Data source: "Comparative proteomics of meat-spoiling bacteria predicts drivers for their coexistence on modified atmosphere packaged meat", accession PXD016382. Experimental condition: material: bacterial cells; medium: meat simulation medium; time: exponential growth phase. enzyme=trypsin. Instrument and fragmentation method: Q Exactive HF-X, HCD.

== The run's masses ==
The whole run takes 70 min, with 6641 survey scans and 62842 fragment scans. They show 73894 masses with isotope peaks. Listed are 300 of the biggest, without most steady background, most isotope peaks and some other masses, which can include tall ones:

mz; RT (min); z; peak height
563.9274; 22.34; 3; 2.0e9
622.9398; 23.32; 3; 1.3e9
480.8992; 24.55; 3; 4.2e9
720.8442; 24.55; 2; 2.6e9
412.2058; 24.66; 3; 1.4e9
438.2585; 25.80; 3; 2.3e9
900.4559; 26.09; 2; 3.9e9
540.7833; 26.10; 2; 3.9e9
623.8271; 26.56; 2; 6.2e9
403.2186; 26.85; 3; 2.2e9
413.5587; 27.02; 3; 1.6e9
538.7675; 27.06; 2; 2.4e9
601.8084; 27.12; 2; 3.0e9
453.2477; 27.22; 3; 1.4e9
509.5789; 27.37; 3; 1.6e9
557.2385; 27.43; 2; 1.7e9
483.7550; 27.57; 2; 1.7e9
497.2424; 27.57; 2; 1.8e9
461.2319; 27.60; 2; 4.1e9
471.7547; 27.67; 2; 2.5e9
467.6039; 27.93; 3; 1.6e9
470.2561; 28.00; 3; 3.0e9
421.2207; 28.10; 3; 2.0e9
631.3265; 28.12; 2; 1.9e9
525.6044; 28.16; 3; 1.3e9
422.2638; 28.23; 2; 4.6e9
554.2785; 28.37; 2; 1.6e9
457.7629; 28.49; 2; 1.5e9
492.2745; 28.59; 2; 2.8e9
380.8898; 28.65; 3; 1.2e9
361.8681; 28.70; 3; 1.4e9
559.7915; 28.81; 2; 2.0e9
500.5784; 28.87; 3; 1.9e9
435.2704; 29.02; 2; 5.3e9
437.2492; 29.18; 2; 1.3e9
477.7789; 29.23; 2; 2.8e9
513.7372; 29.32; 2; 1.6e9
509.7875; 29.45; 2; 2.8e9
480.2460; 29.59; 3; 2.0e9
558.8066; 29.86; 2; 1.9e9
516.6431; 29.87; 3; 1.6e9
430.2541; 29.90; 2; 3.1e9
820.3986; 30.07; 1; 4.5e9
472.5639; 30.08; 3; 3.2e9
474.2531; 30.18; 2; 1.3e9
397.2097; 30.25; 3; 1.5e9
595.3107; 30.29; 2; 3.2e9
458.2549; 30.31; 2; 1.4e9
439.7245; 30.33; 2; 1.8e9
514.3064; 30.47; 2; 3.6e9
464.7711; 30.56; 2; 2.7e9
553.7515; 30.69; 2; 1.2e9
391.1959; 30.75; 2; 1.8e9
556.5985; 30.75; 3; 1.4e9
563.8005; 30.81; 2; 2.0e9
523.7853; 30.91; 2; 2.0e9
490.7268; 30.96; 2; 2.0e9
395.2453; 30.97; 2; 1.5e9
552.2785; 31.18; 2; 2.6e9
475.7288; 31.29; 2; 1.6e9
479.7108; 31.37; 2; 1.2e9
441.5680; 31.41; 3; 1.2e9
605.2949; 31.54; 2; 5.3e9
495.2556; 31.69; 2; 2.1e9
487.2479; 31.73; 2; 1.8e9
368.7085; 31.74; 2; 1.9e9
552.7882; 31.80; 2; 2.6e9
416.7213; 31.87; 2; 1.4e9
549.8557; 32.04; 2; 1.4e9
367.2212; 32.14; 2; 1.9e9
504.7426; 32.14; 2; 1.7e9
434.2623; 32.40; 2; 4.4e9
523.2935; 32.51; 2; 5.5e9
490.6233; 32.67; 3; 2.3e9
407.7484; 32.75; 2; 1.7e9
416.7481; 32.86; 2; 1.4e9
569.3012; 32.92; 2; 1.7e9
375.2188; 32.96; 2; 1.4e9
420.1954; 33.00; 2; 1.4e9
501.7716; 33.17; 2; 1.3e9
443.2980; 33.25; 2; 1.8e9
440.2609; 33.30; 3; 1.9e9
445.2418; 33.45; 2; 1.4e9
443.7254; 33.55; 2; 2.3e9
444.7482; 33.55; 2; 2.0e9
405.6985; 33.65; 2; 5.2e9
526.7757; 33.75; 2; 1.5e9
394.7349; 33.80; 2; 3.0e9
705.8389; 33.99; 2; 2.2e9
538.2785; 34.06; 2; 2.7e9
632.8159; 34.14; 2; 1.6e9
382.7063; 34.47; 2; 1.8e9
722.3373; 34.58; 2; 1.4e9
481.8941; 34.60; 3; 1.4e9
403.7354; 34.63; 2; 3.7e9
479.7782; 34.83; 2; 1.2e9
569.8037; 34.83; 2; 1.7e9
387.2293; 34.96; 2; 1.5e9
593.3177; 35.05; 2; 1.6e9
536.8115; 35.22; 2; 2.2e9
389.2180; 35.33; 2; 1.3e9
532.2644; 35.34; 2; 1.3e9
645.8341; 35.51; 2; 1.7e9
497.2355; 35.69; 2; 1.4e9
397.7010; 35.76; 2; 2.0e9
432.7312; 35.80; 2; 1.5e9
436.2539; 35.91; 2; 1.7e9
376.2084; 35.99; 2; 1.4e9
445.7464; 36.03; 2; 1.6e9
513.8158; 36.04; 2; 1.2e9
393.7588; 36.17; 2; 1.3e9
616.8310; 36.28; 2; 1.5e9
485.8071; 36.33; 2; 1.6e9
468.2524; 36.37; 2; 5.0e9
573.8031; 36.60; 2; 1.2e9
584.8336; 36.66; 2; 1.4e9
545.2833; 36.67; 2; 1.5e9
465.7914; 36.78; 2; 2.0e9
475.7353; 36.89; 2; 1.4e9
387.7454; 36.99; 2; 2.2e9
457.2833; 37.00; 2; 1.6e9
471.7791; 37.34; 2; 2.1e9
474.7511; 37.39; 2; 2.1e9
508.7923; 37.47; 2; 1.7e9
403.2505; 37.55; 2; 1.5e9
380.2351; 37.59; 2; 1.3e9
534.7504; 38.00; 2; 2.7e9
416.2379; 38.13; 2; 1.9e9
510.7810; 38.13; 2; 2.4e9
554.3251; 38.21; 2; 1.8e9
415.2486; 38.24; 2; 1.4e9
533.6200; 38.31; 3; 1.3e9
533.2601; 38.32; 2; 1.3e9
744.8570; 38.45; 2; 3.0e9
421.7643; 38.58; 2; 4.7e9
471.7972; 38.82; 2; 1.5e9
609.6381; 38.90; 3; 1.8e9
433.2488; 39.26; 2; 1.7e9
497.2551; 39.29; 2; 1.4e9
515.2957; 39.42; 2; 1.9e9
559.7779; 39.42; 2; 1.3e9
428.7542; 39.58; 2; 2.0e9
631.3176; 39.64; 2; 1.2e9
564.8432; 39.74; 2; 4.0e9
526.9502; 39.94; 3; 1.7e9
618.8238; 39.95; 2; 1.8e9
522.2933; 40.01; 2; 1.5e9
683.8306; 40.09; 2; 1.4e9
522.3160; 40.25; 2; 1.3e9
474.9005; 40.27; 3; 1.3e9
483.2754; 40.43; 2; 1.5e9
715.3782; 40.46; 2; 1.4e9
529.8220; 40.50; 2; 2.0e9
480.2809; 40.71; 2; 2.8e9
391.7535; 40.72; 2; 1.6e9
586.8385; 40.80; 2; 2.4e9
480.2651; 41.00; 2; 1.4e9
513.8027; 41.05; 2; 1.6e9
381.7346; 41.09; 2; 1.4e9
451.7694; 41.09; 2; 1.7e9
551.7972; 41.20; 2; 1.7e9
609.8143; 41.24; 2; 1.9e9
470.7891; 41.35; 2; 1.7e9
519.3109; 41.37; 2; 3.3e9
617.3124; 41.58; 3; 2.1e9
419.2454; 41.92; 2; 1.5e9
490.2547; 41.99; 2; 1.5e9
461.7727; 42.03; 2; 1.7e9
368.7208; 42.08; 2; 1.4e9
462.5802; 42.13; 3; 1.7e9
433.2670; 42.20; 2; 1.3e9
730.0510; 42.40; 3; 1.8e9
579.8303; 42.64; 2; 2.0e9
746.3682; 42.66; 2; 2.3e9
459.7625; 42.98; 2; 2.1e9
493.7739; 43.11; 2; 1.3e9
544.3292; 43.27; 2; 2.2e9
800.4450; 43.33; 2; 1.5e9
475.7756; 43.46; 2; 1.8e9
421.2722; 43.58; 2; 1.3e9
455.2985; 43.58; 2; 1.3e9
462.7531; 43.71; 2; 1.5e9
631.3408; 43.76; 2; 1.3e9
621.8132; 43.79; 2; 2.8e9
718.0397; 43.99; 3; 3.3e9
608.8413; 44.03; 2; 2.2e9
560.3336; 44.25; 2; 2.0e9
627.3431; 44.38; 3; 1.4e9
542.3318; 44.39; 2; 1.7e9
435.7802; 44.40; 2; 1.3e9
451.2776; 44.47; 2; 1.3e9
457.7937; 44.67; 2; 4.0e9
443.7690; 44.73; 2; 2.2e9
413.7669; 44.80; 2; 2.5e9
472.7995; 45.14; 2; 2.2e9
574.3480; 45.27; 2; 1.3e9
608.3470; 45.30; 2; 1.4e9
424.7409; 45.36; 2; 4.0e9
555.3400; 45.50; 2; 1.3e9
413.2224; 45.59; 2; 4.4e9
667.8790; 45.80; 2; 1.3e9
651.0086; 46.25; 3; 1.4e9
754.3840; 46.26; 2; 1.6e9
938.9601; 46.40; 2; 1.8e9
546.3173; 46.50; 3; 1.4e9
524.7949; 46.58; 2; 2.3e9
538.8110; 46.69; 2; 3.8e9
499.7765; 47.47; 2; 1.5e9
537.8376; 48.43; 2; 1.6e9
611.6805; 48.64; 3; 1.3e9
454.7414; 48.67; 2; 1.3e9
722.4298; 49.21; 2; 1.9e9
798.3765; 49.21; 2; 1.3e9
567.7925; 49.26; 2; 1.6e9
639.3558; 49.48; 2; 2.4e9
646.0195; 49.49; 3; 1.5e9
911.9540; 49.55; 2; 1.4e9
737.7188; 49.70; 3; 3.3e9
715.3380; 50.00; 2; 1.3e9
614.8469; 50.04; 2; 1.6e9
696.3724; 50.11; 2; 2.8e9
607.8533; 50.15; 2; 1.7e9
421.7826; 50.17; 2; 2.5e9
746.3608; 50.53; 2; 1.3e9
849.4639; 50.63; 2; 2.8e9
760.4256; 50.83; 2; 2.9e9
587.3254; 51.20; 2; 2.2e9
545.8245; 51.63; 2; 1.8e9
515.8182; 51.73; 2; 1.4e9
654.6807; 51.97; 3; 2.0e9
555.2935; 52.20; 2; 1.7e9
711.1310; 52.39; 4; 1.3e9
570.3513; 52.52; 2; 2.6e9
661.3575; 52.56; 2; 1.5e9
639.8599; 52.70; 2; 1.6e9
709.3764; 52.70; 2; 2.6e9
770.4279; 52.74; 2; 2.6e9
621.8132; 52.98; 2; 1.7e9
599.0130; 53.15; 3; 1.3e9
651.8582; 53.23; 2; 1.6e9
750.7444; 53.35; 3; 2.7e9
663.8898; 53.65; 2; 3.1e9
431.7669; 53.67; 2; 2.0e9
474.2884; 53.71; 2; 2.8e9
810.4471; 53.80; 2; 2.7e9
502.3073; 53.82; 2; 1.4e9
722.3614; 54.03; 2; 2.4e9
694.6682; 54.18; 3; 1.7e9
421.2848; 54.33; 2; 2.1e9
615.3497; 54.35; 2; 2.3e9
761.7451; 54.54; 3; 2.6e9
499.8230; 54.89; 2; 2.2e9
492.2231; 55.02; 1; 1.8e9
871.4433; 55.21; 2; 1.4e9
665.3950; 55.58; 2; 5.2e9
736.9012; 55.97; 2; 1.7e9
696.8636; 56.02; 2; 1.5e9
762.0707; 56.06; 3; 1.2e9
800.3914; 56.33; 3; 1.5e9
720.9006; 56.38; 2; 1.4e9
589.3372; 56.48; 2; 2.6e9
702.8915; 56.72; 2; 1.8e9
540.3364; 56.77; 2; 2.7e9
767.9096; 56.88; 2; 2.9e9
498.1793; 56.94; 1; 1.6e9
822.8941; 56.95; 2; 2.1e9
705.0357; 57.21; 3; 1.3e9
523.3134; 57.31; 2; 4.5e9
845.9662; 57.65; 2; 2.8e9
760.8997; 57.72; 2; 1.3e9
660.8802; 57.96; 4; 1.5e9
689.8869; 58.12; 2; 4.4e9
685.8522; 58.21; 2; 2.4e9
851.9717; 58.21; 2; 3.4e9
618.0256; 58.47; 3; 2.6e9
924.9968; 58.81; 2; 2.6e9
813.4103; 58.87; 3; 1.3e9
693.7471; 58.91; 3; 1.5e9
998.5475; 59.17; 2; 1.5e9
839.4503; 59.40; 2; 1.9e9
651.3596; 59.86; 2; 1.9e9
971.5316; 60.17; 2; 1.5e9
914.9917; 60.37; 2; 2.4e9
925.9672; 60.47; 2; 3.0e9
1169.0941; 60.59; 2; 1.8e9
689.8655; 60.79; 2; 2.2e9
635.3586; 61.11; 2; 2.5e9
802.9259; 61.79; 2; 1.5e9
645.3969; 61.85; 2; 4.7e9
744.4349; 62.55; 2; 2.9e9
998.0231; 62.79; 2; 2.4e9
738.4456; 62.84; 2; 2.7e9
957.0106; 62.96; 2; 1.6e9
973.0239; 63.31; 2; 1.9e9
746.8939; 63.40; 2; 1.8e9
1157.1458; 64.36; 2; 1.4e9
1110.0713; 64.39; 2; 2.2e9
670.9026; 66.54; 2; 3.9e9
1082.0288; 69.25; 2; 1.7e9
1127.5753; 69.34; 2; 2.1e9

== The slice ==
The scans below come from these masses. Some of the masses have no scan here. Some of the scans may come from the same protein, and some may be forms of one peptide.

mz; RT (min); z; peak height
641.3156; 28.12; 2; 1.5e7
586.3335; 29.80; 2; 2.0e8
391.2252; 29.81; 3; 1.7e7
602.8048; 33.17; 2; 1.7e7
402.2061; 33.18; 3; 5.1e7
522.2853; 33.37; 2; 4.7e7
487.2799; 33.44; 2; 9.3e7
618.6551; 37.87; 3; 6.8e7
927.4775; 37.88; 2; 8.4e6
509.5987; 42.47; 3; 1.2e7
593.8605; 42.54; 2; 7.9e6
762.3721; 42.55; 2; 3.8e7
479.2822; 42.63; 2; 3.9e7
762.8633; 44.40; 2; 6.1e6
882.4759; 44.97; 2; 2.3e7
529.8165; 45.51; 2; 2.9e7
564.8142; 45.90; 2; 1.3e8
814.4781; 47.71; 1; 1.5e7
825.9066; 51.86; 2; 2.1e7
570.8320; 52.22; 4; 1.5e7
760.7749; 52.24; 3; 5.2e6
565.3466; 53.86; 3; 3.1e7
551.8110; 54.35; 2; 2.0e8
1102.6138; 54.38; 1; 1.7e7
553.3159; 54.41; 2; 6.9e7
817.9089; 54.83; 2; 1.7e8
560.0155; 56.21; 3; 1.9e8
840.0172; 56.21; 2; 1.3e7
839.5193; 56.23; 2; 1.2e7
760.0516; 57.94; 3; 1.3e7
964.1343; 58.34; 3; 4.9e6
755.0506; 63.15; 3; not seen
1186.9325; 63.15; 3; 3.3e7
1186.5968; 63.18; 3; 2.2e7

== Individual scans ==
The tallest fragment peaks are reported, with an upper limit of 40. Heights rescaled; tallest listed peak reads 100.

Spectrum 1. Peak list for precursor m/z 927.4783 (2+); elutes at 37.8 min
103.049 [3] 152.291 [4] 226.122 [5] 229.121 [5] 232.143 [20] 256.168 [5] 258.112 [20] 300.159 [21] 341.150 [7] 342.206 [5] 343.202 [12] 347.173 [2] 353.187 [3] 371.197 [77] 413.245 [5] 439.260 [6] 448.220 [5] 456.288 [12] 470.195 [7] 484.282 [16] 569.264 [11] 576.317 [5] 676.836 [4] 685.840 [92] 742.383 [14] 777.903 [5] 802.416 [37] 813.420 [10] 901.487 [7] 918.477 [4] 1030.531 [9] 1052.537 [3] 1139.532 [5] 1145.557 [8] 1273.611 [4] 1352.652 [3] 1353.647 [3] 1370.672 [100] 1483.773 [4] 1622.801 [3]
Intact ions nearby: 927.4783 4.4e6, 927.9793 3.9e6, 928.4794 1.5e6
Fragment assignments: 232.14: y2+ +GR | 347.17: y3+ +D | 448.22: y4+ +T | 576.32: y5+ +K | 802.42: y7+ +PE | 901.49: y8+ +V | 1030.53: y9+ +E | 1145.56: y10+ +D | 1273.61: y11+ +Q | 1370.67: y12+ +P | 685.84: y12++ | 742.38: y13++ +L | 777.90: y14++ +A | 813.42: y15++ +A | 229.12: b2+ +ID | 300.16: b3+ +A | 371.20: b4+ +A | 484.28: b5+ +L | 1052.54: b10+ | 1622.80: b15+ | 1352.65: y12-H2O+ | 1353.65: y12-NH3+ | 676.84: y12-H2O++ | 353.19: b4-H2O+ | 343.20: a4+ | 456.29: a5+ | 918.48: prec-H2O++ | 226.12: int PQ | 256.17: int AAL | 258.11: int DAA | 341.15: int PQD | 470.20: int PQDE | 569.26: int PQDEV
First choice: IDAALPQDEVPEKTDGR
Assignment confidence: 0.99

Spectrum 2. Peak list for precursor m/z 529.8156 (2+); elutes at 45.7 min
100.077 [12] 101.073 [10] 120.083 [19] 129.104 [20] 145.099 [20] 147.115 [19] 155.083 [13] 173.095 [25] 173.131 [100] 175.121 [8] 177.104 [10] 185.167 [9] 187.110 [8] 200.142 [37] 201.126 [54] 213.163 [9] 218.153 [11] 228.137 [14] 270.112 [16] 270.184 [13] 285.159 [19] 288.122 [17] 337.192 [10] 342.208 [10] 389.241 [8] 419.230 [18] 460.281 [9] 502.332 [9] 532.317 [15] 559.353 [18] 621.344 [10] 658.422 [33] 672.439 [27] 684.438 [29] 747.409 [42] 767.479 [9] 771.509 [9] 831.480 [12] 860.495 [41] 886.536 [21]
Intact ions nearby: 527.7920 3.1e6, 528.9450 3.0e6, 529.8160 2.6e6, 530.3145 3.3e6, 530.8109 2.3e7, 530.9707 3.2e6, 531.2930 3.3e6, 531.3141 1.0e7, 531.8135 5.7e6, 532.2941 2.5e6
Fragment assignments: 147.12: y1+ +K | 218.15: y2+ +A | 460.28: y4+ +EI | 559.35: y5+ +V | 672.44: y6+ +I | 771.51: y7+ +V | 886.54: y8+ +D | 173.10: b2+ +AT | 288.12: b3+ +D | 129.10: y1-H2O+ | 200.14: y2-H2O+ | 201.13: y2-NH3+ | 155.08: b2-H2O+ | 270.11: b3-H2O+ | 145.10: a2+ | 342.21: int IVE
First choice: ATDVIVEIAK
Assignment confidence: 0.99
Probably co-isolated: SILSQISNAK/2 at m/z 530.81, with 419.23: y4+ | 532.32: y5+ | 747.41: y7+ | 860.50: y8+

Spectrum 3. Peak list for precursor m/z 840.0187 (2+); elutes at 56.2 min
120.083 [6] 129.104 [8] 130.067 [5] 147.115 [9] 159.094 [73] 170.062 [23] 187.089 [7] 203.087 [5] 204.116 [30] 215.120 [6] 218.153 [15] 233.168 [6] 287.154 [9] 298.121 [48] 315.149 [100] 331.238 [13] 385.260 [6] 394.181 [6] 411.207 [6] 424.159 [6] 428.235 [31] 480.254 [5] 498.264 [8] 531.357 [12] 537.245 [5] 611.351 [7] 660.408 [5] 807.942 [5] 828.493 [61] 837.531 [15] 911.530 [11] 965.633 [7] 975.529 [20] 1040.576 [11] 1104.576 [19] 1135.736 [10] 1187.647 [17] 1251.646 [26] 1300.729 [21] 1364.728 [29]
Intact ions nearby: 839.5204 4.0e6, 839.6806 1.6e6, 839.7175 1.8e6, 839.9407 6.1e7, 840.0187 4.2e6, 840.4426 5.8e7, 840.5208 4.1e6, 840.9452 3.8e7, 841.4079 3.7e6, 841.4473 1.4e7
Fragment assignments: 385.26: y3+ +PIR | 837.53: y7+ | 965.63: y8+ +K | 1135.74: y10+ +GI | 203.09: b2+ +AM
First choice: AMINLGIKPIIEPIR at M+1
Assignment confidence: 0.70

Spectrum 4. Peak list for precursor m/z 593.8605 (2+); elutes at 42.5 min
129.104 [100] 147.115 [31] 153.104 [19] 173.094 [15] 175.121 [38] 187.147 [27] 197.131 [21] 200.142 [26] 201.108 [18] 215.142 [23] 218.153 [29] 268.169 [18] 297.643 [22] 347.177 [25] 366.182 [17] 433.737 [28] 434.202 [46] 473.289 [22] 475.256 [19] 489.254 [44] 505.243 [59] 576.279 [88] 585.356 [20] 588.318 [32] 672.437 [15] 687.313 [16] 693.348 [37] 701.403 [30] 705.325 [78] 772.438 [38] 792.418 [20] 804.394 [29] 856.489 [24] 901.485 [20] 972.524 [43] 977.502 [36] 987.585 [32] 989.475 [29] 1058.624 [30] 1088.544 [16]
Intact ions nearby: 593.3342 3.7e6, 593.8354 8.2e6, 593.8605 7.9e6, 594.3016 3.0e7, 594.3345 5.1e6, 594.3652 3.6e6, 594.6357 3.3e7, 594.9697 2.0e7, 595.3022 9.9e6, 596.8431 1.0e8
Relative to scan 2, this peptide measures about 128.09 Da heavier. Recurring here: that scan's y1+, y2+ and y6+.
Fragment assignments: 147.12: y1+ +K | 218.15: y2+ +A | 672.44: y6+ | 987.59: y9+ +TDV | 1058.62: y10+ +A | 200.14: b2+ +KA | 856.49: b8+ | 129.10: y1-H2O+ | 585.36: prec-NH3++
First choice: KATDVIVEIAK
Assignment confidence: 0.90
Probably co-isolated: LTAEAIDAGGIR/2 at m/z 593.83, with 175.12: y1+ | 215.14: b2+ | 473.29: y5+ | 588.32: y6+ | 701.40: y7+ | 772.44: y8+ | 901.49: y9+ | 972.52: y10+

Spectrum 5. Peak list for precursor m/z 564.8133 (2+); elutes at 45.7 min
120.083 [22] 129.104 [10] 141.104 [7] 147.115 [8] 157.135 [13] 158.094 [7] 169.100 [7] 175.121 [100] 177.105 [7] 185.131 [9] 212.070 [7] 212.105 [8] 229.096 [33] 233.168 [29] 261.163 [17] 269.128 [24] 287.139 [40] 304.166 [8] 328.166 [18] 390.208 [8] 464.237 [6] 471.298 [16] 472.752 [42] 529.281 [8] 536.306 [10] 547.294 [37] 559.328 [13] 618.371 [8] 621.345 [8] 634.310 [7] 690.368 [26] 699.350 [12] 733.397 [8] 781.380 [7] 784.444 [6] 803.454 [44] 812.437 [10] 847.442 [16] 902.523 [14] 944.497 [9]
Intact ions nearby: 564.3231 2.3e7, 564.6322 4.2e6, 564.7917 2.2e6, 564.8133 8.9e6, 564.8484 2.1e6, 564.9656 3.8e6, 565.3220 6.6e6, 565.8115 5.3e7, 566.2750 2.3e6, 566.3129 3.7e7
Fragment assignments: 147.12: y1+ +K | 471.30: y4+ +PNL | 618.37: y5+ +F | 733.40: y6+ +D | 847.44: y7+ +N | 944.50: y8+ +P | 472.75: y8++ | 185.13: b2+ +LA | 129.10: y1-H2O+ | 464.24: y8-NH3++ | 157.14: a2+ | 120.08: immonium F
First choice: LAPNDFPNLK
Assignment confidence: 0.99

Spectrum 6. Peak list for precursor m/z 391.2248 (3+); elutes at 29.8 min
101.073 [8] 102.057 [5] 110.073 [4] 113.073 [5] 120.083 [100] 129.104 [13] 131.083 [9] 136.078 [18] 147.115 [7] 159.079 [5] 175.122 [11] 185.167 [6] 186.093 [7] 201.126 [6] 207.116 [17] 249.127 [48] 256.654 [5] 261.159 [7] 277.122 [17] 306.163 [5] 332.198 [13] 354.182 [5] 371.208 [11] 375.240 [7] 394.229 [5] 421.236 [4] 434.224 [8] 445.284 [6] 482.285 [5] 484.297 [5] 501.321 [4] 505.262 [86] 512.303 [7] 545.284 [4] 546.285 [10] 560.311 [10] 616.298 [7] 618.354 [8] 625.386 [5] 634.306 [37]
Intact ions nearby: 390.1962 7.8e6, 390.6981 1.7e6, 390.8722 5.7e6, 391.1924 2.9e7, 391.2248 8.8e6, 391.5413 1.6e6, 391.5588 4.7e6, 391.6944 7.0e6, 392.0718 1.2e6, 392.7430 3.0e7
Fragment assignments: 147.12: y1+ +K | 261.16: y2+ +N | 131.08: y2++ | 332.20: y3+ +A | 445.28: y4+ +I | 560.31: y5+ +D | 371.21: b3+ +KNQ | 484.30: b4+ +L | 129.10: y1-H2O+ | 113.07: b2-H2O++ | 354.18: b3-NH3+ | 101.07: immonium Q
First choice: KNQLQDIANK
Assignment confidence: 0.90

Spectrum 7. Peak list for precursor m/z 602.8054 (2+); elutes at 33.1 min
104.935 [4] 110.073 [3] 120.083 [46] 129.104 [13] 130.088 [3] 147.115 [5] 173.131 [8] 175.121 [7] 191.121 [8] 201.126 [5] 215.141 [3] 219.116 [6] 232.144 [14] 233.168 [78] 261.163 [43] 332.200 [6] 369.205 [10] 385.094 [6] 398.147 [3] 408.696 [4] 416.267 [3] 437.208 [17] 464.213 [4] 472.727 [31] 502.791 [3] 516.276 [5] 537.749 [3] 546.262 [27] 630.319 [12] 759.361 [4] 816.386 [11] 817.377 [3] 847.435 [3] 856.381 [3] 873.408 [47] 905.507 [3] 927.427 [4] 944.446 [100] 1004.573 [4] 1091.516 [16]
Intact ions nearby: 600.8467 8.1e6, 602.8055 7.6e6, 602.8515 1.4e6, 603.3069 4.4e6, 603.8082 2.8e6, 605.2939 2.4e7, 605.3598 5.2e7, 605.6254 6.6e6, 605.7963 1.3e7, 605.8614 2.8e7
Fragment assignments: 175.12: y1+ +R | 232.14: y2+ +G | 369.21: y3+ +H | 516.28: y4+ +F | 630.32: y5+ +N | 759.36: y6+ +E | 816.39: y7+ +G | 408.70: y7++ | 873.41: y8+ +G | 437.21: y8++ | 944.45: y9+ +A | 472.73: y9++ | 1091.52: y10+ +F | 546.26: y10++ | 261.16: b2+ +IF | 332.20: b3+ +A | 856.38: y8-NH3+ | 927.43: y9-NH3+ | 464.21: y9-NH3++ | 537.75: y10-NH3++ | 233.17: a2+ | 191.12: int FA-CO | 219.12: int FA | 110.07: immonium H | 120.08: immonium F
First choice: IFAGGENFHGR
Assignment confidence: 0.99

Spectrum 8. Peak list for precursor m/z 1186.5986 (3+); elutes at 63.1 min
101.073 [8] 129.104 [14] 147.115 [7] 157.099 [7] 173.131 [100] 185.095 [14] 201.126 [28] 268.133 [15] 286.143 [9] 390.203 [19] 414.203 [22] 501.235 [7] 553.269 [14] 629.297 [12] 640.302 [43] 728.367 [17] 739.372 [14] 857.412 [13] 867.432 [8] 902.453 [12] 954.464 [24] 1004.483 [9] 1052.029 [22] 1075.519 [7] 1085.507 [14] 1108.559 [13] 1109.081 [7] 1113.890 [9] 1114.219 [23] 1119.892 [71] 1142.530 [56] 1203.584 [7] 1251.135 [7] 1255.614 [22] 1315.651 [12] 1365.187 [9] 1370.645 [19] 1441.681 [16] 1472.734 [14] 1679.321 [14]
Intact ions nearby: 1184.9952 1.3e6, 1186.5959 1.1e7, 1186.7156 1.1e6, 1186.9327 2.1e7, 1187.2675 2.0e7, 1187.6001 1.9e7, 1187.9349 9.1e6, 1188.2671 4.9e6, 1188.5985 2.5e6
Fragment assignments: 147.12: y1+ +K | 390.20: y3+ +NE | 553.27: y4+ +Y | 640.30: y5+ +S | 739.37: y6+ +V | 867.43: y7+ +Q | 954.46: y8+ +S | 1085.51: y9+ +M | 1142.53: y10+ +G | 1255.61: y11+ +L | 1370.65: y12+ +D | 1441.68: y13+ +A | 1251.14: y22++ | 1315.65: y23++ +E | 1365.19: y24++ +V | 1472.73: y26++ +SQ | 1679.32: y30++ | 1119.89: y30+++ | 201.13: b2+ +TV | 129.10: y1-H2O+ | 268.13: y4-H2O++ | 173.13: a2+ | 157.10: int PS-CO | 185.10: int PS | 286.14: int PST | 414.20: int PSTQ | 501.24: int PSTQS | 629.30: int PSTQSQ | 101.07: immonium Q
First choice: TVPSTQSQVEFAQTLKEELADLGMSQVSYNEK
Assignment confidence: 0.99

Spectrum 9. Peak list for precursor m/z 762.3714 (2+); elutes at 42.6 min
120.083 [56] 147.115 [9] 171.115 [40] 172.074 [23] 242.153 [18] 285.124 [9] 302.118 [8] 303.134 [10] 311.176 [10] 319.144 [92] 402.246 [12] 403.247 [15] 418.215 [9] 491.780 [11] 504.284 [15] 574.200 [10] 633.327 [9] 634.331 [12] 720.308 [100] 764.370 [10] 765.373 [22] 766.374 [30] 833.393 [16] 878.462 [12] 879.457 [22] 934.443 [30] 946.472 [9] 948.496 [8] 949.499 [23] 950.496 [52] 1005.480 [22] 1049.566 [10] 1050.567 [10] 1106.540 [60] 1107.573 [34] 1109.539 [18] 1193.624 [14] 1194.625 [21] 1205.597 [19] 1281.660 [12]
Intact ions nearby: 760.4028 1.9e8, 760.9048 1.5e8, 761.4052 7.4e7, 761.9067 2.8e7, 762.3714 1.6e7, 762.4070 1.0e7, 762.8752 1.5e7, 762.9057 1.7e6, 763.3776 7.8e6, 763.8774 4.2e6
Fragment assignments: 147.12: y1+ +K | 720.31: y6+ | 833.39: y7+ +L | 934.44: y8+ +T | 1005.48: y9+ +A | 1106.54: y10+ +T | 1205.60: y11+ +V | 172.07: b2+ +NG | 319.14: b3+ +F | 418.22: b4+ +V | 302.12: b3-NH3+ | 574.20: int PSNC(+57.02)D | 120.08: immonium F
First choice: NGFVTATLPSNC(+57.02)DK
Assignment confidence: 0.99

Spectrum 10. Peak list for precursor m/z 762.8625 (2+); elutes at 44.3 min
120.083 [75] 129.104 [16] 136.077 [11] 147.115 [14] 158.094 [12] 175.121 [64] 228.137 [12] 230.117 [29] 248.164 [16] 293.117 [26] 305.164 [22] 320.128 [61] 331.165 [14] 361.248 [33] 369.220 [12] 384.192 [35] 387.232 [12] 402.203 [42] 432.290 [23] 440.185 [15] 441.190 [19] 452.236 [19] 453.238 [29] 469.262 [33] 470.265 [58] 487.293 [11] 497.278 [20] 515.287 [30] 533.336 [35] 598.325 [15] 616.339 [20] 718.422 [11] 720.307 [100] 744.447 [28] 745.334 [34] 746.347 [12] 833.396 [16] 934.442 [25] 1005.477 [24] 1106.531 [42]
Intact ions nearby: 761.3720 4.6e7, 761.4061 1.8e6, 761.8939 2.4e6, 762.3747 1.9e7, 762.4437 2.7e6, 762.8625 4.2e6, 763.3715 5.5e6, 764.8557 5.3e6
Relative to scan 9, the neutral mass is about 0.98 Da heavier. The peaks in common include that scan's y1+, y6+, y7+, y8+, y9+ and y10+. Moved by the same mass: that scan's b3+ to 320.13.
Fragment assignments: 147.12: y1+ +K | 720.31: y6+ | 833.40: y7+ +L | 934.44: y8+ +T | 1005.48: y9+ +A | 1106.53: y10+ +T | 320.13: b3+ +N(+0.98)GF | 129.10: y1-H2O+ | 387.23: int TATL | 120.08: immonium F
First choice: N(+0.98)GFVTATLPSNC(+57.02)DK
Assignment confidence: 0.95

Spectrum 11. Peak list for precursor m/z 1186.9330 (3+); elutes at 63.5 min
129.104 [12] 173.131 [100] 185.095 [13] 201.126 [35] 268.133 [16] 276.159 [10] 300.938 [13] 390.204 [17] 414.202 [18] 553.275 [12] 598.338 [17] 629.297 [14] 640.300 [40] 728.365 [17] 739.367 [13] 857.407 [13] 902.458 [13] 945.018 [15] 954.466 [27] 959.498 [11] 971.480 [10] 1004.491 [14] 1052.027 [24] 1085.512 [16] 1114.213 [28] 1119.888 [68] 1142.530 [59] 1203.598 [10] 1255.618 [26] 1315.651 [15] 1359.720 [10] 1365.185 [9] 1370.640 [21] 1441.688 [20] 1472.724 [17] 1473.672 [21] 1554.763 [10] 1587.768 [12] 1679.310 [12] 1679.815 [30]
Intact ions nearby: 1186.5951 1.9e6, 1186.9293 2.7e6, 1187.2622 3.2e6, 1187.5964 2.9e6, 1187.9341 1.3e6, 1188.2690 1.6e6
Fragment assignments: 276.16: y2+ +EK | 390.20: y3+ +N | 553.28: y4+ +Y | 640.30: y5+ +S | 739.37: y6+ +V | 954.47: y8+ +SQ | 1085.51: y9+ +M | 1142.53: y10+ +G | 1255.62: y11+ +L | 1370.64: y12+ +D | 1441.69: y13+ +A | 1554.76: y14+ +L | 1315.65: y23++ | 1365.19: y24++ +V | 1472.72: y26++ +SQ | 1119.89: y30+++ | 201.13: b2+ +TV | 129.10: y1-H2O+ | 268.13: y4-H2O++ | 173.13: a2+ | 185.10: int PS | 414.20: int PSTQ | 629.30: int PSTQSQ
First choice: TVPSTQSQVEFAQTLKEELADLGMSQVSYNEK at M+1
Assignment confidence: 0.80
Other candidates: TVPSTQ(+0.98)SQVEFAQTLKEELADLGMSQVSYNEK, 0.05

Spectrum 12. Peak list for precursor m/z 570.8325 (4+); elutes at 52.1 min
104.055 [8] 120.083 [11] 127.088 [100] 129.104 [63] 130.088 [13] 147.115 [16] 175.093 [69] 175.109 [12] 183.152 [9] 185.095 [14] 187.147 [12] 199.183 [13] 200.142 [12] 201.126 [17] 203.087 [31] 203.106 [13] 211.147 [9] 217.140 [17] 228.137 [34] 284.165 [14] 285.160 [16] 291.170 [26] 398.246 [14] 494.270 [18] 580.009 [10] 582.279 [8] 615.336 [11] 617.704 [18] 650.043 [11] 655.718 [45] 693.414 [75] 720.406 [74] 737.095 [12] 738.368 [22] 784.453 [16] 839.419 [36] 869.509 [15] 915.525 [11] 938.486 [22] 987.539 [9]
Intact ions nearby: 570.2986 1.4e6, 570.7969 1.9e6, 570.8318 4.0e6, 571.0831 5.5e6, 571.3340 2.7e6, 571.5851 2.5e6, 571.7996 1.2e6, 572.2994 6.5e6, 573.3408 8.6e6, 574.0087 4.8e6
Fragment assignments: 147.12: y1+ +K | 291.17: y3+ +GS | 987.54: y10+ | 494.27: y10++ | 615.34: y12++ +IE | 720.41: y14++ +PI | 784.45: y15++ +K | 869.51: y17++ +GI | 580.01: y17+++ | 617.70: y18+++ +L | 655.72: y19+++ +N | 693.41: y20+++ +I | 737.10: y21+++ +M | 203.09: b2+ +AM | 129.10: y1-H2O+ | 130.09: y1-NH3+ | 175.09: a2+ | 183.15: int PI-CO | 200.14: int IN-CO | 211.15: int PI | 228.14: int IN | 285.16: int NLG | 398.25: int INLG | 104.06: immonium M
First choice: AMINLGIKPIIEPIRGGTDGSK
Assignment confidence: 0.99

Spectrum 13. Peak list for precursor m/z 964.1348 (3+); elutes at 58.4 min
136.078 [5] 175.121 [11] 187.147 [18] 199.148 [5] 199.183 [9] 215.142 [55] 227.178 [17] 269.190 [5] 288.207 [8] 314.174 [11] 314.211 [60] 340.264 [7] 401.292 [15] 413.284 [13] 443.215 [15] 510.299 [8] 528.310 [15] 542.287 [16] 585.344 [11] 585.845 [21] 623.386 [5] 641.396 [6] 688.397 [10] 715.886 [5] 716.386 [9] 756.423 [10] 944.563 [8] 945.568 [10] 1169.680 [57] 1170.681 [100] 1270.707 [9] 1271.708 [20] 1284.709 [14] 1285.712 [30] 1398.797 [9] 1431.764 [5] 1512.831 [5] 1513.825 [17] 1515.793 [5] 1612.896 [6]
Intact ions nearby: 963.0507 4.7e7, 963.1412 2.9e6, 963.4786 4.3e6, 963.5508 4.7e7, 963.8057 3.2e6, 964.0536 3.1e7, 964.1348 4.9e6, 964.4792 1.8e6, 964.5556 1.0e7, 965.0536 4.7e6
Fragment assignments: 175.12: y1+ +R | 715.89: y12++ | 136.08: immonium Y | 716.39: y12++ M+1
First choice: AQ(+0.98)SFSHETSFYTAPGFADEIIHLYR at M+2
Assignment confidence: 0.35
Other candidates: AQSFSHETSFYTAPGFADEIIHLYR at M+3, 0.10

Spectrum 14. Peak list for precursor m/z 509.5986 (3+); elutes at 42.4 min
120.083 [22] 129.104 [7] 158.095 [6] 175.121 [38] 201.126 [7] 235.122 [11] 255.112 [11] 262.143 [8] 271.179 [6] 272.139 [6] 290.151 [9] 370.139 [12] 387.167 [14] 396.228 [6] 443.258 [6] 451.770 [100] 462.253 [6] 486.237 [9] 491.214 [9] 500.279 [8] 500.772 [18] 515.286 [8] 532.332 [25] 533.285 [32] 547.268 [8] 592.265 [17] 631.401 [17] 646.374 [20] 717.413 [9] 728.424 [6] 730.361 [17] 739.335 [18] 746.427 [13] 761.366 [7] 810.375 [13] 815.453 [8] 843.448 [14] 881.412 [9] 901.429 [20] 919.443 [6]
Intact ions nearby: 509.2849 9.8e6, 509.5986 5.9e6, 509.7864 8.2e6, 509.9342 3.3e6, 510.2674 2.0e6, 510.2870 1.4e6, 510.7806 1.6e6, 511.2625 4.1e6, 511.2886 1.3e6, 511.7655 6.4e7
Fragment assignments: 262.14: y2+ +DK | 491.21: y4+ +ND | 592.27: y5+ +T | 739.34: y6+ +F | 810.38: y7+ +A | 881.41: y8+ +A | 235.12: b2+ +HP | 462.25: b5+ +GAV | 533.29: b6+ +A | 646.37: b7+ +I | 717.41: b8+ +A | 129.10: y1-H2O+ | 396.23: int PGAVA | 120.08: immonium F
First choice: HPGAVAIAAFTNDDK
Assignment confidence: 0.99
Probably co-isolated: DRDVPFLR/2 at m/z 509.28, with 175.12: y1+ | 272.14: b2+ | 387.17: b3+ | 486.24: b4+ | 532.33: y4+ | 631.40: y5+ | 730.36: b6+ | 746.43: y6+ | 843.45: b7+

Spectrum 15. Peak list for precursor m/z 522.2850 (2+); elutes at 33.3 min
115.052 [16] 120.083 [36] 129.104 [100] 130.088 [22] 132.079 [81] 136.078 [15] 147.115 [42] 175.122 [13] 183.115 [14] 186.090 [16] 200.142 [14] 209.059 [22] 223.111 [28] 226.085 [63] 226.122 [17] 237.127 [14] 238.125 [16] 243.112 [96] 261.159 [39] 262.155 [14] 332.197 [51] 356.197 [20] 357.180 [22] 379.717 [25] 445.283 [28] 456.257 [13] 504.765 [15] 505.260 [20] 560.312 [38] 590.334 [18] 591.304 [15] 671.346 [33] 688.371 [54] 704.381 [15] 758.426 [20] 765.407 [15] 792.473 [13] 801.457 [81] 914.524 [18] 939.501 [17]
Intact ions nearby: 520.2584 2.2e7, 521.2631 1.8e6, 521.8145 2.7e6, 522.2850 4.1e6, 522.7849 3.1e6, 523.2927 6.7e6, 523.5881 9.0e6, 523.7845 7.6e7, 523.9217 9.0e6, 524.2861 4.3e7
Compared with scan 6, the neutral mass is about 128.10 Da lighter. The peaks in common include that scan's y1+, y2+, y3+, y4+ and y5+. Shifted by that mass: scan 6's b3+ to 243.11 (b2+ here), b4+ to 356.20 (b3+ here).
Fragment assignments: 147.12: y1+ +K | 261.16: y2+ +N | 332.20: y3+ +A | 445.28: y4+ +I | 560.31: y5+ +D | 688.37: y6+ +Q | 801.46: y7+ +L | 243.11: b2+ +NQ | 356.20: b3+ +L | 129.10: y1-H2O+ | 130.09: y1-NH3+ | 671.35: y6-NH3+ | 456.26: y8-H2O++ | 226.09: b2-NH3+ | 186.09: int AN | 357.18: int LQD
First choice: NQLQDIANK
Assignment confidence: 0.99

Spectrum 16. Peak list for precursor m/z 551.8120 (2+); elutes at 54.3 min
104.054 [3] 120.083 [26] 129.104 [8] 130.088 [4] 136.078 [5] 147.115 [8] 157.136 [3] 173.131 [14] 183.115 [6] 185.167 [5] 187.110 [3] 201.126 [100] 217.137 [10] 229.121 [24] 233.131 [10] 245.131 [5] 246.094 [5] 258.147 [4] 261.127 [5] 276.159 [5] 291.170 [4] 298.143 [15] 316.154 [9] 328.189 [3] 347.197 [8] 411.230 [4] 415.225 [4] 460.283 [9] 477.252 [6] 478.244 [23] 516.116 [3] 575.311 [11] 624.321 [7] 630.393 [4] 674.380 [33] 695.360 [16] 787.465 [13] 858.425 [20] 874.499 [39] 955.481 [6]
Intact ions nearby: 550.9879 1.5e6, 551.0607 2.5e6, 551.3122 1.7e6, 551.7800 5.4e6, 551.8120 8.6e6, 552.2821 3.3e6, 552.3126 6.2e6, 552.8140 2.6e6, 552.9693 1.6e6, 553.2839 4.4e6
Fragment assignments: 147.12: y1+ +K | 276.16: y2+ +E | 347.20: y3+ +A | 460.28: y4+ +L | 575.31: y5+ +D | 674.38: y6+ +V | 787.47: y7+ +I | 874.50: y8+ +S | 229.12: b2+ +DL | 316.15: b3+ +S | 129.10: y1-H2O+ | 130.09: y1-NH3+ | 258.15: y2-H2O+ | 298.14: b3-H2O+ | 411.23: b4-H2O+ | 201.13: a2+ | 328.19: int IVD | 415.23: int SIVD
First choice: DLSIVDLAEK
Assignment confidence: 0.99
Probably co-isolated: FPYAFWGSK/2 at m/z 551.78, with 245.13: b2+ | 291.17: y3+ | 477.25: y4+ | 624.32: y5+ | 695.36: y6+ | 858.43: y7+ | 955.48: y8+

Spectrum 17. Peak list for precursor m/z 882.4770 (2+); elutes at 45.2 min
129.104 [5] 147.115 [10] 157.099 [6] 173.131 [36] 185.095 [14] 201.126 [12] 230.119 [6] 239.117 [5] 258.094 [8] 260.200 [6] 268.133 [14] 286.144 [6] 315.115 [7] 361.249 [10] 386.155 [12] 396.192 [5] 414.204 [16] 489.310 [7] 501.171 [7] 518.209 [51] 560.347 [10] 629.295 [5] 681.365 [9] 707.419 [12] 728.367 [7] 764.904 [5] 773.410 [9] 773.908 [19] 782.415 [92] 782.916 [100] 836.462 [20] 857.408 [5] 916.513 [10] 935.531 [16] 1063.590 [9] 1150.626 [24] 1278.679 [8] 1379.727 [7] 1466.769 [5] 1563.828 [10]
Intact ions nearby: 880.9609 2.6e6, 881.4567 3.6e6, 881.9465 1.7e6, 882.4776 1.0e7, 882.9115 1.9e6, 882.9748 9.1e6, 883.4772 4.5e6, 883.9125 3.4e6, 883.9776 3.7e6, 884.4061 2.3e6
Compared with scan 8, this peptide measures about 1793.83 Da lighter. The peaks in common include that scan's b2+ and y1+. Shifted by that mass, divided by the ion's charge: that scan's y30++ to 782.42 (y14++ here).
Fragment assignments: 147.12: y1+ +K | 260.20: y2+ +L | 361.25: y3+ +T | 489.31: y4+ +Q | 560.35: y5+ +A | 707.42: y6+ +F | 836.46: y7+ +E | 935.53: y8+ +V | 1063.59: y9+ +Q | 1150.63: y10+ +S | 1278.68: y11+ +Q | 1379.73: y12+ +T | 1466.77: y13+ +S | 1563.83: y14+ +P | 782.42: y14++ | 201.13: b2+ +TV | 129.10: y1-H2O+ | 681.37: y12-H2O++ | 773.41: y14-H2O++ | 773.91: y14-NH3++ | 173.13: a2+ | 157.10: int PS-CO | 185.10: int PS | 230.12: int TQ | 268.13: int PST-H2O | 286.14: int PST | 414.20: int PSTQ | 629.30: int PSTQSQ | 782.92: y14++ M+1
First choice: TVPSTQSQVEFAQTLK
Assignment confidence: 0.99

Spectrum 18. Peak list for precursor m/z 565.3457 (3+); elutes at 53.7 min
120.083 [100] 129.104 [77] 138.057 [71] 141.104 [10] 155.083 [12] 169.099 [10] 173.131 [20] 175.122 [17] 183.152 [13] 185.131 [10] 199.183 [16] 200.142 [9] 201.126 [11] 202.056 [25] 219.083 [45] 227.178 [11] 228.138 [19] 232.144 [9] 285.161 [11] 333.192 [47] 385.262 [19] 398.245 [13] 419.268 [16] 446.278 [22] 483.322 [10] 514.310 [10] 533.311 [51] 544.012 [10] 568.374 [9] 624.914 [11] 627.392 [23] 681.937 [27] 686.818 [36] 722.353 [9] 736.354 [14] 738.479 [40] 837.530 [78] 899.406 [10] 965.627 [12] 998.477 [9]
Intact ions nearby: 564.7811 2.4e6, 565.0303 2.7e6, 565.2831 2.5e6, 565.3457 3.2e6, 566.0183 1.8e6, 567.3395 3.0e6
Fragment assignments: 175.12: y1+ +R | 385.26: y3+ +PI | 514.31: y4+ +E | 627.39: y5+ +I | 837.53: y7+ +PI | 419.27: y7++ | 965.63: y8+ +K | 483.32: y8++ | 568.37: y10++ +GI | 624.91: y11++ +L | 681.94: y12++ +N | 738.48: y13++ +I | 219.08: b2+ +AM(+15.99) | 155.08: b2-CH4SO+ | 544.01: prec-CH4SO+++ | 285.16: int NLG | 398.25: int INLG
First choice: AM(+15.99)INLGIKPIIEPIR
Assignment confidence: 0.99

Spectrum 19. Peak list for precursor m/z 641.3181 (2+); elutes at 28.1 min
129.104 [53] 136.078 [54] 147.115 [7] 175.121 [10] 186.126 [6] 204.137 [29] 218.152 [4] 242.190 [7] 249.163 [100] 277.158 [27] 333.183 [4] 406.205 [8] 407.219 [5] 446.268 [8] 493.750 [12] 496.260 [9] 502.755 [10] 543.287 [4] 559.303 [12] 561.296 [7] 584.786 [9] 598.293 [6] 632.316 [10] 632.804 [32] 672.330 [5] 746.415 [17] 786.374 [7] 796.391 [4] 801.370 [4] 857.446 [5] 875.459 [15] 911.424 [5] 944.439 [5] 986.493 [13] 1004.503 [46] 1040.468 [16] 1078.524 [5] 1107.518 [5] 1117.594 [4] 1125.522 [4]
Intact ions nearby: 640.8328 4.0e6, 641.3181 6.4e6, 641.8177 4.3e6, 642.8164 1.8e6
Fragment assignments: 175.12: y1+ +R | 496.26: y4+ +TGY | 1125.52: y9+ | 786.37: b6+ | 944.44: b8+ +TG | 1107.52: b9+ +Y | 632.32: prec-H2O++ | 632.80: prec-NH3++ | 136.08: immonium Y
First choice: RELEEETGYR
Assignment confidence: 0.90
Probably co-isolated: LKEDSYQVDGK/2 at m/z 641.33, with 147.12: y1+ | 204.14: y2+ | 242.19: b2+ | 796.39: y7+ | 911.42: y8+ | 1040.47: y9+ | 1078.52: b9+

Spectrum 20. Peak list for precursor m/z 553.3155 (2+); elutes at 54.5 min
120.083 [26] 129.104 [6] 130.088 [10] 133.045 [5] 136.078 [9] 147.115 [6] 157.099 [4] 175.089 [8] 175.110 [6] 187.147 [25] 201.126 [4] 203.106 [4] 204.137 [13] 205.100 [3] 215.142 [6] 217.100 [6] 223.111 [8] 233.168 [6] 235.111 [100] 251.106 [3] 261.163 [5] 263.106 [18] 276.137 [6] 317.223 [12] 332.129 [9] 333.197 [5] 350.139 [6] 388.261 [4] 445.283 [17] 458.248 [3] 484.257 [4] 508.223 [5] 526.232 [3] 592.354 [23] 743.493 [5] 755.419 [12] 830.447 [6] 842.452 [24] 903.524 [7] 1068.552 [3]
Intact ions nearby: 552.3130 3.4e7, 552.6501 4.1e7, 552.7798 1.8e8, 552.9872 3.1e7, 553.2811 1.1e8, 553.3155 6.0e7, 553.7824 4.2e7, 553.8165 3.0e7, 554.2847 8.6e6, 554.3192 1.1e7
Fragment assignments: 147.12: y1+ +K | 333.20: y2+ +W | 743.49: y6+ | 903.52: y7+ +C(+57.02) | 203.11: b2+ +TT | 129.10: y1-H2O+ | 130.09: y1-NH3+ | 755.42: b7-H2O+ | 175.11: a2+ | 133.05: immonium C(cam)
First choice: TTC(+57.02)ALLLWK
Assignment confidence: 0.90

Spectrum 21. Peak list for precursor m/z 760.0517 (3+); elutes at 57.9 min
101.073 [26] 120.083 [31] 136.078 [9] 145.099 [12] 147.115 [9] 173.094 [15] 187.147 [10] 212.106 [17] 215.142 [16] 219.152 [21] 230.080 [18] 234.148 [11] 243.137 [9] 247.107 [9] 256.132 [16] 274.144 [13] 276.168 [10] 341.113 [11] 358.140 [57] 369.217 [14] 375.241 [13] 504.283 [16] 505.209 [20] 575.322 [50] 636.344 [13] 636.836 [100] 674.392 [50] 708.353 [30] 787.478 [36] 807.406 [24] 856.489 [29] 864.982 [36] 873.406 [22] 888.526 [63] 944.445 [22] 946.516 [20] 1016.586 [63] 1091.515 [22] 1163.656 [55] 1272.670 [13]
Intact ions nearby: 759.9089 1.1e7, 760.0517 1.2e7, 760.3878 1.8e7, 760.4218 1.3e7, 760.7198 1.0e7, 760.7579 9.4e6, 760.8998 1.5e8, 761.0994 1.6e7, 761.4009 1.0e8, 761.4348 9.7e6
Against scan 7, this peptide measures about 1073.54 Da heavier. The peaks in common include scan 7's y8+, y9+ and y10+.
Fragment assignments: 873.41: y8+ | 944.45: y9+ +A | 1091.52: y10+ +F | 708.35: y13++ +PNI | 807.41: y15++ +PT | 120.08: immonium F
First choice: LSFM(+15.99)GLPTPNIFAGGENFHGR
Assignment confidence: 0.90
Probably co-isolated: NDQFQTLVAEVTR/2 at m/z 760.90, with 230.08: b2+ | 276.17: y2+ | 358.14: b3+ | 375.24: y3+ | 504.28: y4+ | 505.21: b4+ | 575.32: y5+ | 674.39: y6+ | 787.48: y7+ | 888.53: y8+ | 1016.59: y9+ | 1163.66: y10+

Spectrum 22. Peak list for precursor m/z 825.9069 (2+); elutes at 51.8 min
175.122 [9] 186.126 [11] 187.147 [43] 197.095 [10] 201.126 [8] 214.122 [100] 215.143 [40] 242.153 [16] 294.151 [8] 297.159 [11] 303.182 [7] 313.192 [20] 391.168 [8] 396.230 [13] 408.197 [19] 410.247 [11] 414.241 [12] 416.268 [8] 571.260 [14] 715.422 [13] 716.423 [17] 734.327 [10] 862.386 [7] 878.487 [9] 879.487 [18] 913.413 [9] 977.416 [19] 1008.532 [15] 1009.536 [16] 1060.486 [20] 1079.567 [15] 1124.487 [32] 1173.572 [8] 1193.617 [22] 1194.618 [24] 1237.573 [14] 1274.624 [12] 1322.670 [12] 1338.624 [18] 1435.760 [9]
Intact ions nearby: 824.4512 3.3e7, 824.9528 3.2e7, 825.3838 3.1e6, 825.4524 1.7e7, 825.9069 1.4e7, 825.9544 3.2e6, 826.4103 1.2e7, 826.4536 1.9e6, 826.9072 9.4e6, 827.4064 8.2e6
Fragment assignments: 294.15: y2+ +M(+15.99)K | 408.20: y3+ +N | 571.26: y4+ +Y | 734.33: y5+ +Y | 862.39: y6+ +Q | 977.42: y7+ +D | 1124.49: y8+ +F | 1237.57: y9+ +L | 1338.62: y10+ +T | 214.12: b2+ +VN | 313.19: b3+ +V | 414.24: b4+ +T | 391.17: y3-NH3+ | 913.41: y7-CH4SO+ | 1060.49: y8-CH4SO+ | 1173.57: y9-CH4SO+ | 1274.62: y10-CH4SO+ | 197.10: b2-NH3+ | 396.23: b4-H2O+ | 186.13: a2+ | 187.15: int TL-CO | 201.13: int VT | 215.14: int TL
First choice: VNVTLFDQYYNM(+15.99)K
Assignment confidence: 0.99

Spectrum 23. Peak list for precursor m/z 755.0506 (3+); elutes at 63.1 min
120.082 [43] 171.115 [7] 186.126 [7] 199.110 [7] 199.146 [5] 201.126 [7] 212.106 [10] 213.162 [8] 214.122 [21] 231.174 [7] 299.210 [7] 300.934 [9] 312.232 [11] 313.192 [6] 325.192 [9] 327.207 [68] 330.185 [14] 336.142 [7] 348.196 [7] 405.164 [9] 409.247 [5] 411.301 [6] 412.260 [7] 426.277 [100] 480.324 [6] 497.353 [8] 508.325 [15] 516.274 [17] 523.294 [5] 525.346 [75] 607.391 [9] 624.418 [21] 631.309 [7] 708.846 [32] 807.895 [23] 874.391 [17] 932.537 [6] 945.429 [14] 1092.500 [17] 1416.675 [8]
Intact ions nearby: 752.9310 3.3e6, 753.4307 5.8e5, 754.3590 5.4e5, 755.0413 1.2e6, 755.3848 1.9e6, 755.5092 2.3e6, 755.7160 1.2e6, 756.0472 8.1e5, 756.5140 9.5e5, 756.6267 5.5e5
Fragment assignments: 516.27: y4+ | 631.31: y5+ +N(+0.98) | 874.39: y8+ +GGE | 945.43: y9+ +A | 1092.50: y10+ +F | 1416.68: y13+ +PNI | 708.85: y13++ | 807.90: y15++ +PT | 201.13: b2+ +LS | 348.20: b3+ +F | 330.19: b3-H2O+ | 325.19: int PNI | 336.14: int FMG | 409.25: int LPTP | 523.29: int PTPNI | 120.08: immonium F
First choice: LSFMGLPTPNIFAGGEN(+0.98)FHGR
Assignment confidence: 0.90

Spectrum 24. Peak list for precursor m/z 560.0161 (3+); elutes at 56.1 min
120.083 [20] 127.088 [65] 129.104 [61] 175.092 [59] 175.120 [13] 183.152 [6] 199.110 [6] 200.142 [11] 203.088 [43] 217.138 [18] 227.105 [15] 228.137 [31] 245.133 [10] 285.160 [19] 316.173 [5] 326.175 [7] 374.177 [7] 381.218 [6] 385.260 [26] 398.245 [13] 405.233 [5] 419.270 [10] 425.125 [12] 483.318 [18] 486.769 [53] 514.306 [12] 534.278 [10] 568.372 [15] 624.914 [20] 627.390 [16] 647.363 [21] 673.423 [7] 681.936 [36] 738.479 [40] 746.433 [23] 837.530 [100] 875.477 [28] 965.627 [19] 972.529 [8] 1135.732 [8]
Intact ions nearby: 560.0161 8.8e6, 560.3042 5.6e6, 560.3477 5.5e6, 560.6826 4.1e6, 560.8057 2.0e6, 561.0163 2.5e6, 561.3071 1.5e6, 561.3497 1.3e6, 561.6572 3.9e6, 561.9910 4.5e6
Relative to scan 18, this peptide measures about 15.99 Da lighter. Recurring here: scan 18's y7+, y7++, y8+, y8++, y10++, y11++, y12++ and y13++. Shifted by that mass: scan 18's b2+ to 203.09.
Fragment assignments: 175.12: y1+ +R | 385.26: y3+ +PI | 514.31: y4+ +E | 627.39: y5+ +I | 837.53: y7+ +PI | 419.27: y7++ | 965.63: y8+ +K | 483.32: y8++ | 1135.73: y10+ +GI | 568.37: y10++ | 624.91: y11++ +L | 681.94: y12++ +N | 738.48: y13++ +I | 203.09: b2+ +AM | 316.17: b3+ +I | 673.42: y12-NH3++ | 175.09: a2+ | 199.11: int EP-CO | 200.14: int IN-CO | 227.11: int EP | 228.14: int IN | 285.16: int NLG | 398.25: int INLG
First choice: AMINLGIKPIIEPIR
Assignment confidence: 0.99
Probably co-isolated: FPEVLEMVR/2 at m/z 560.30, with 245.13: b2+ | 374.18: b3+ | 405.23: y3+ | 534.28: y4+ | 647.36: y5+ | 746.43: y6+ | 875.48: y7+ | 972.53: y8+

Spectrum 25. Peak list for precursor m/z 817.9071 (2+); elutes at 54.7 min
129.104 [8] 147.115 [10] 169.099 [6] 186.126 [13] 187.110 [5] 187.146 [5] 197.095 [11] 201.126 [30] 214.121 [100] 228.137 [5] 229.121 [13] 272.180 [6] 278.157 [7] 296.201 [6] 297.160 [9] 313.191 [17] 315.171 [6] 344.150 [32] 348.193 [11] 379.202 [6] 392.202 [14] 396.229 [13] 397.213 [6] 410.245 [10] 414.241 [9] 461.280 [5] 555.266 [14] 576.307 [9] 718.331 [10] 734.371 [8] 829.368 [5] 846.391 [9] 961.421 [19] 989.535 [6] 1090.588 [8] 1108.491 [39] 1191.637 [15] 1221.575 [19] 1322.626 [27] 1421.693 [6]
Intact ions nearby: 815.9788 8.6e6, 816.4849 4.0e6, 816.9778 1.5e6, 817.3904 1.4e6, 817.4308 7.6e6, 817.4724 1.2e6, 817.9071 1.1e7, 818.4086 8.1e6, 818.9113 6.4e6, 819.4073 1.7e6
Against scan 22, the neutral mass is about 16.00 Da lighter. The peaks in common include scan 22's b2+, b3+ and b4+. Moved by the same mass: that scan's y2+ to 278.16, y3+ to 392.20, y4+ to 555.27, y5+ to 718.33, y6+ to 846.39.
Fragment assignments: 147.12: y1+ +K | 278.16: y2+ +M | 392.20: y3+ +N | 555.27: y4+ +Y | 718.33: y5+ +Y | 846.39: y6+ +Q | 961.42: y7+ +D | 1108.49: y8+ +F | 1221.58: y9+ +L | 1322.63: y10+ +T | 1421.69: y11+ +V | 214.12: b2+ +VN | 313.19: b3+ +V | 414.24: b4+ +T | 129.10: y1-H2O+ | 829.37: y6-NH3+ | 197.10: b2-NH3+ | 396.23: b4-H2O+ | 397.21: b4-NH3+ | 186.13: a2+ | 201.13: int VT | 297.16: int NVT-H2O | 315.17: int NVT
First choice: VNVTLFDQYYNMK
Assignment confidence: 0.99
Probably co-isolated: DIDVTTSNLVDISNK/2 at m/z 817.43, with 229.12: b2+ | 344.15: b3+ | 348.19: y3+ | 461.28: y4+ | 576.31: y5+ | 989.54: y9+ | 1090.59: y10+ | 1191.64: y11+

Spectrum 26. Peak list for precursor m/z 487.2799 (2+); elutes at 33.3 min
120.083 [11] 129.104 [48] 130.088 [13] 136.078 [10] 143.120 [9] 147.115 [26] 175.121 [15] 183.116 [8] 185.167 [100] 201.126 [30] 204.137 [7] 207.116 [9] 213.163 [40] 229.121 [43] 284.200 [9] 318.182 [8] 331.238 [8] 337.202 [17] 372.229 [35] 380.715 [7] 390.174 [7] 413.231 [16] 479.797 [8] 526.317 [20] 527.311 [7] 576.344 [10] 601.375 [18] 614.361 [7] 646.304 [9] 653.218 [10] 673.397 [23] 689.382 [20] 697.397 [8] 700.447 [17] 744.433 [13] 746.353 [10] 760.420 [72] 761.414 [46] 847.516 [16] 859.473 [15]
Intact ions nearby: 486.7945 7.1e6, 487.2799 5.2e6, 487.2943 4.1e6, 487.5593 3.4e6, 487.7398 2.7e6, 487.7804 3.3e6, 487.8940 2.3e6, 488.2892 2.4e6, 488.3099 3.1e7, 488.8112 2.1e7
Fragment assignments: 147.12: y1+ +K | 204.14: y2+ +G | 372.23: y4+ +PA | 614.36: y6+ +EI | 213.16: b2+ +VI | 129.10: y1-H2O+ | 130.09: y1-NH3+ | 697.40: y7-CH4SO+ | 185.17: a2+ | 390.17: int IM(+15.99)E
First choice: VIM(+15.99)EIPAGK
Assignment confidence: 0.95

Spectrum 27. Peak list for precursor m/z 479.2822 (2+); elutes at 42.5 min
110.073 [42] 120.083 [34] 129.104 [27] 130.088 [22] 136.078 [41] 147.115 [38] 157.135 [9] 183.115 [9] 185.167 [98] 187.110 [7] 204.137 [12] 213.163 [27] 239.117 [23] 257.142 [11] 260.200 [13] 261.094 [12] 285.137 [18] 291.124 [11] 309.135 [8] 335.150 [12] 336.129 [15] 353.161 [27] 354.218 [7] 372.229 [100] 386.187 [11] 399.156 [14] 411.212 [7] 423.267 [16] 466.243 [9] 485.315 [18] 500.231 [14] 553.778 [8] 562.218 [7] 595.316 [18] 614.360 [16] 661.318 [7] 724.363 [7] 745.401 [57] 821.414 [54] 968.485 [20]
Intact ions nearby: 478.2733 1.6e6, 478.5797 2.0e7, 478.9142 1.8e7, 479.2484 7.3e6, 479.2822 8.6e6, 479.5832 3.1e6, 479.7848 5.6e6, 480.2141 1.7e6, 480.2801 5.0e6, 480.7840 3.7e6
Relative to scan 26, this peptide measures about 16.00 Da lighter. Recurring here: that scan's b2+, y1+, y2+, y4+ and y6+.
Fragment assignments: 147.12: y1+ +K | 204.14: y2+ +G | 372.23: y4+ +PA | 485.32: y5+ +I | 614.36: y6+ +E | 745.40: y7+ +M | 213.16: b2+ +VI | 129.10: y1-H2O+ | 130.09: y1-NH3+ | 187.11: y2-NH3+ | 354.22: y4-H2O+ | 185.17: a2+ | 261.09: int ME
First choice: VIMEIPAGK
Assignment confidence: 0.99
Probably co-isolated: INTHFPEGDYLK/3 at m/z 478.58, with 260.20: y2+ | 423.27: y3+ | 595.32: y5+ | 724.36: y6+ | 821.41: y7+ | 968.49: y8+

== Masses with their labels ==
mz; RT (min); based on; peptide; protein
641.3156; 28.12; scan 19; RELEEETGYR; NUDIX hydrolase (A0AAW9KAM7)
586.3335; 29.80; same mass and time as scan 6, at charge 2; KNQLQDIANK; pepT
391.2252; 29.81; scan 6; KNQLQDIANK; pepT
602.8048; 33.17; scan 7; IFAGGENFHGR; pepT
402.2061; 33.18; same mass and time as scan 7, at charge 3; IFAGGENFHGR; pepT
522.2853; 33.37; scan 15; NQLQDIANK; pepT
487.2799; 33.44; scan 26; VIM(+15.99)EIPAGK; NUDIX hydrolase (A0AAW9KAM7)
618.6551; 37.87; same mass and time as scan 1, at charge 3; IDAALPQDEVPEKTDGR; pepT
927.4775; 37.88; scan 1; IDAALPQDEVPEKTDGR; pepT
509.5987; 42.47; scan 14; HPGAVAIAAFTNDDK; NUDIX hydrolase (A0AAW9KAM7)
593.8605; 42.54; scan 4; KATDVIVEIAK; pepT
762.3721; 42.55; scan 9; NGFVTATLPSNC(+57.02)DK; pepT
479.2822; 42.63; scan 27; VIMEIPAGK; NUDIX hydrolase (A0AAW9KAM7)
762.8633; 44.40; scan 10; N(+0.98)GFVTATLPSNC(+57.02)DK; pepT
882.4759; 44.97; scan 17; TVPSTQSQVEFAQTLK; pepT
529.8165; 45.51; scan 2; ATDVIVEIAK; pepT
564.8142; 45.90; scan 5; LAPNDFPNLK; pepT
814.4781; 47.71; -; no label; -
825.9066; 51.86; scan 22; VNVTLFDQYYNM(+15.99)K; pepT
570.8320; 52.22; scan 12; AMINLGIKPIIEPIRGGTDGSK; pepT
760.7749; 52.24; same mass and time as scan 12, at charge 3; AMINLGIKPIIEPIRGGTDGSK; pepT
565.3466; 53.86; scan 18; AM(+15.99)INLGIKPIIEPIR; pepT
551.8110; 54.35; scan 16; DLSIVDLAEK; pepT
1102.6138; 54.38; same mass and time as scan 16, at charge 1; DLSIVDLAEK; pepT
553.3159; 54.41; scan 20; TTC(+57.02)ALLLWK; NUDIX hydrolase (A0AAW9KAM7)
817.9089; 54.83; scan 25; VNVTLFDQYYNMK; pepT
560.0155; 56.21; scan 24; AMINLGIKPIIEPIR; pepT
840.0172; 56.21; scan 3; AMINLGIKPIIEPIR at M+1 (uncertain); pepT, if the peptide is right
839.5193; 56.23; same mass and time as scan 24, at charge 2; AMINLGIKPIIEPIR; pepT
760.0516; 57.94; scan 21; LSFM(+15.99)GLPTPNIFAGGENFHGR; pepT
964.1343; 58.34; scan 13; AQ(+0.98)SFSHETSFYTAPGFADEIIHLYR at M+2 (only a guess); NUDIX hydrolase (A0AAW9KAM7), if the peptide is right
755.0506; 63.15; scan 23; LSFMGLPTPNIFAGGEN(+0.98)FHGR; pepT
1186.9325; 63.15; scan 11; TVPSTQSQVEFAQTLKEELADLGMSQVSYNEK at M+1 (uncertain); pepT
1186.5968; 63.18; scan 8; TVPSTQSQVEFAQTLKEELADLGMSQVSYNEK; pepT

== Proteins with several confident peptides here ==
- Scans 1, 2, 4, 5, 6, 7, 8, 9, 10, 11, 12, 15, 16, 17, 18, 21, 22, 23, 24 and 25: 15 peptides of Peptidase T (pepT, A0AAW9K0S3). These scans cover residues 25-70, 114-123, 244-260, 294-303, 313-325, 331-383 and 394-404 of its 409 residues. Scan 3 may belong here too.
- Scans 14, 19, 20, 26 and 27: 4 peptides of NUDIX hydrolase (RAK27_16030, A0AAW9KAM7). These scans cover residues 41-55, 69-77, 91-100 and 168-176 of its 187 residues. Scan 13 may belong here too.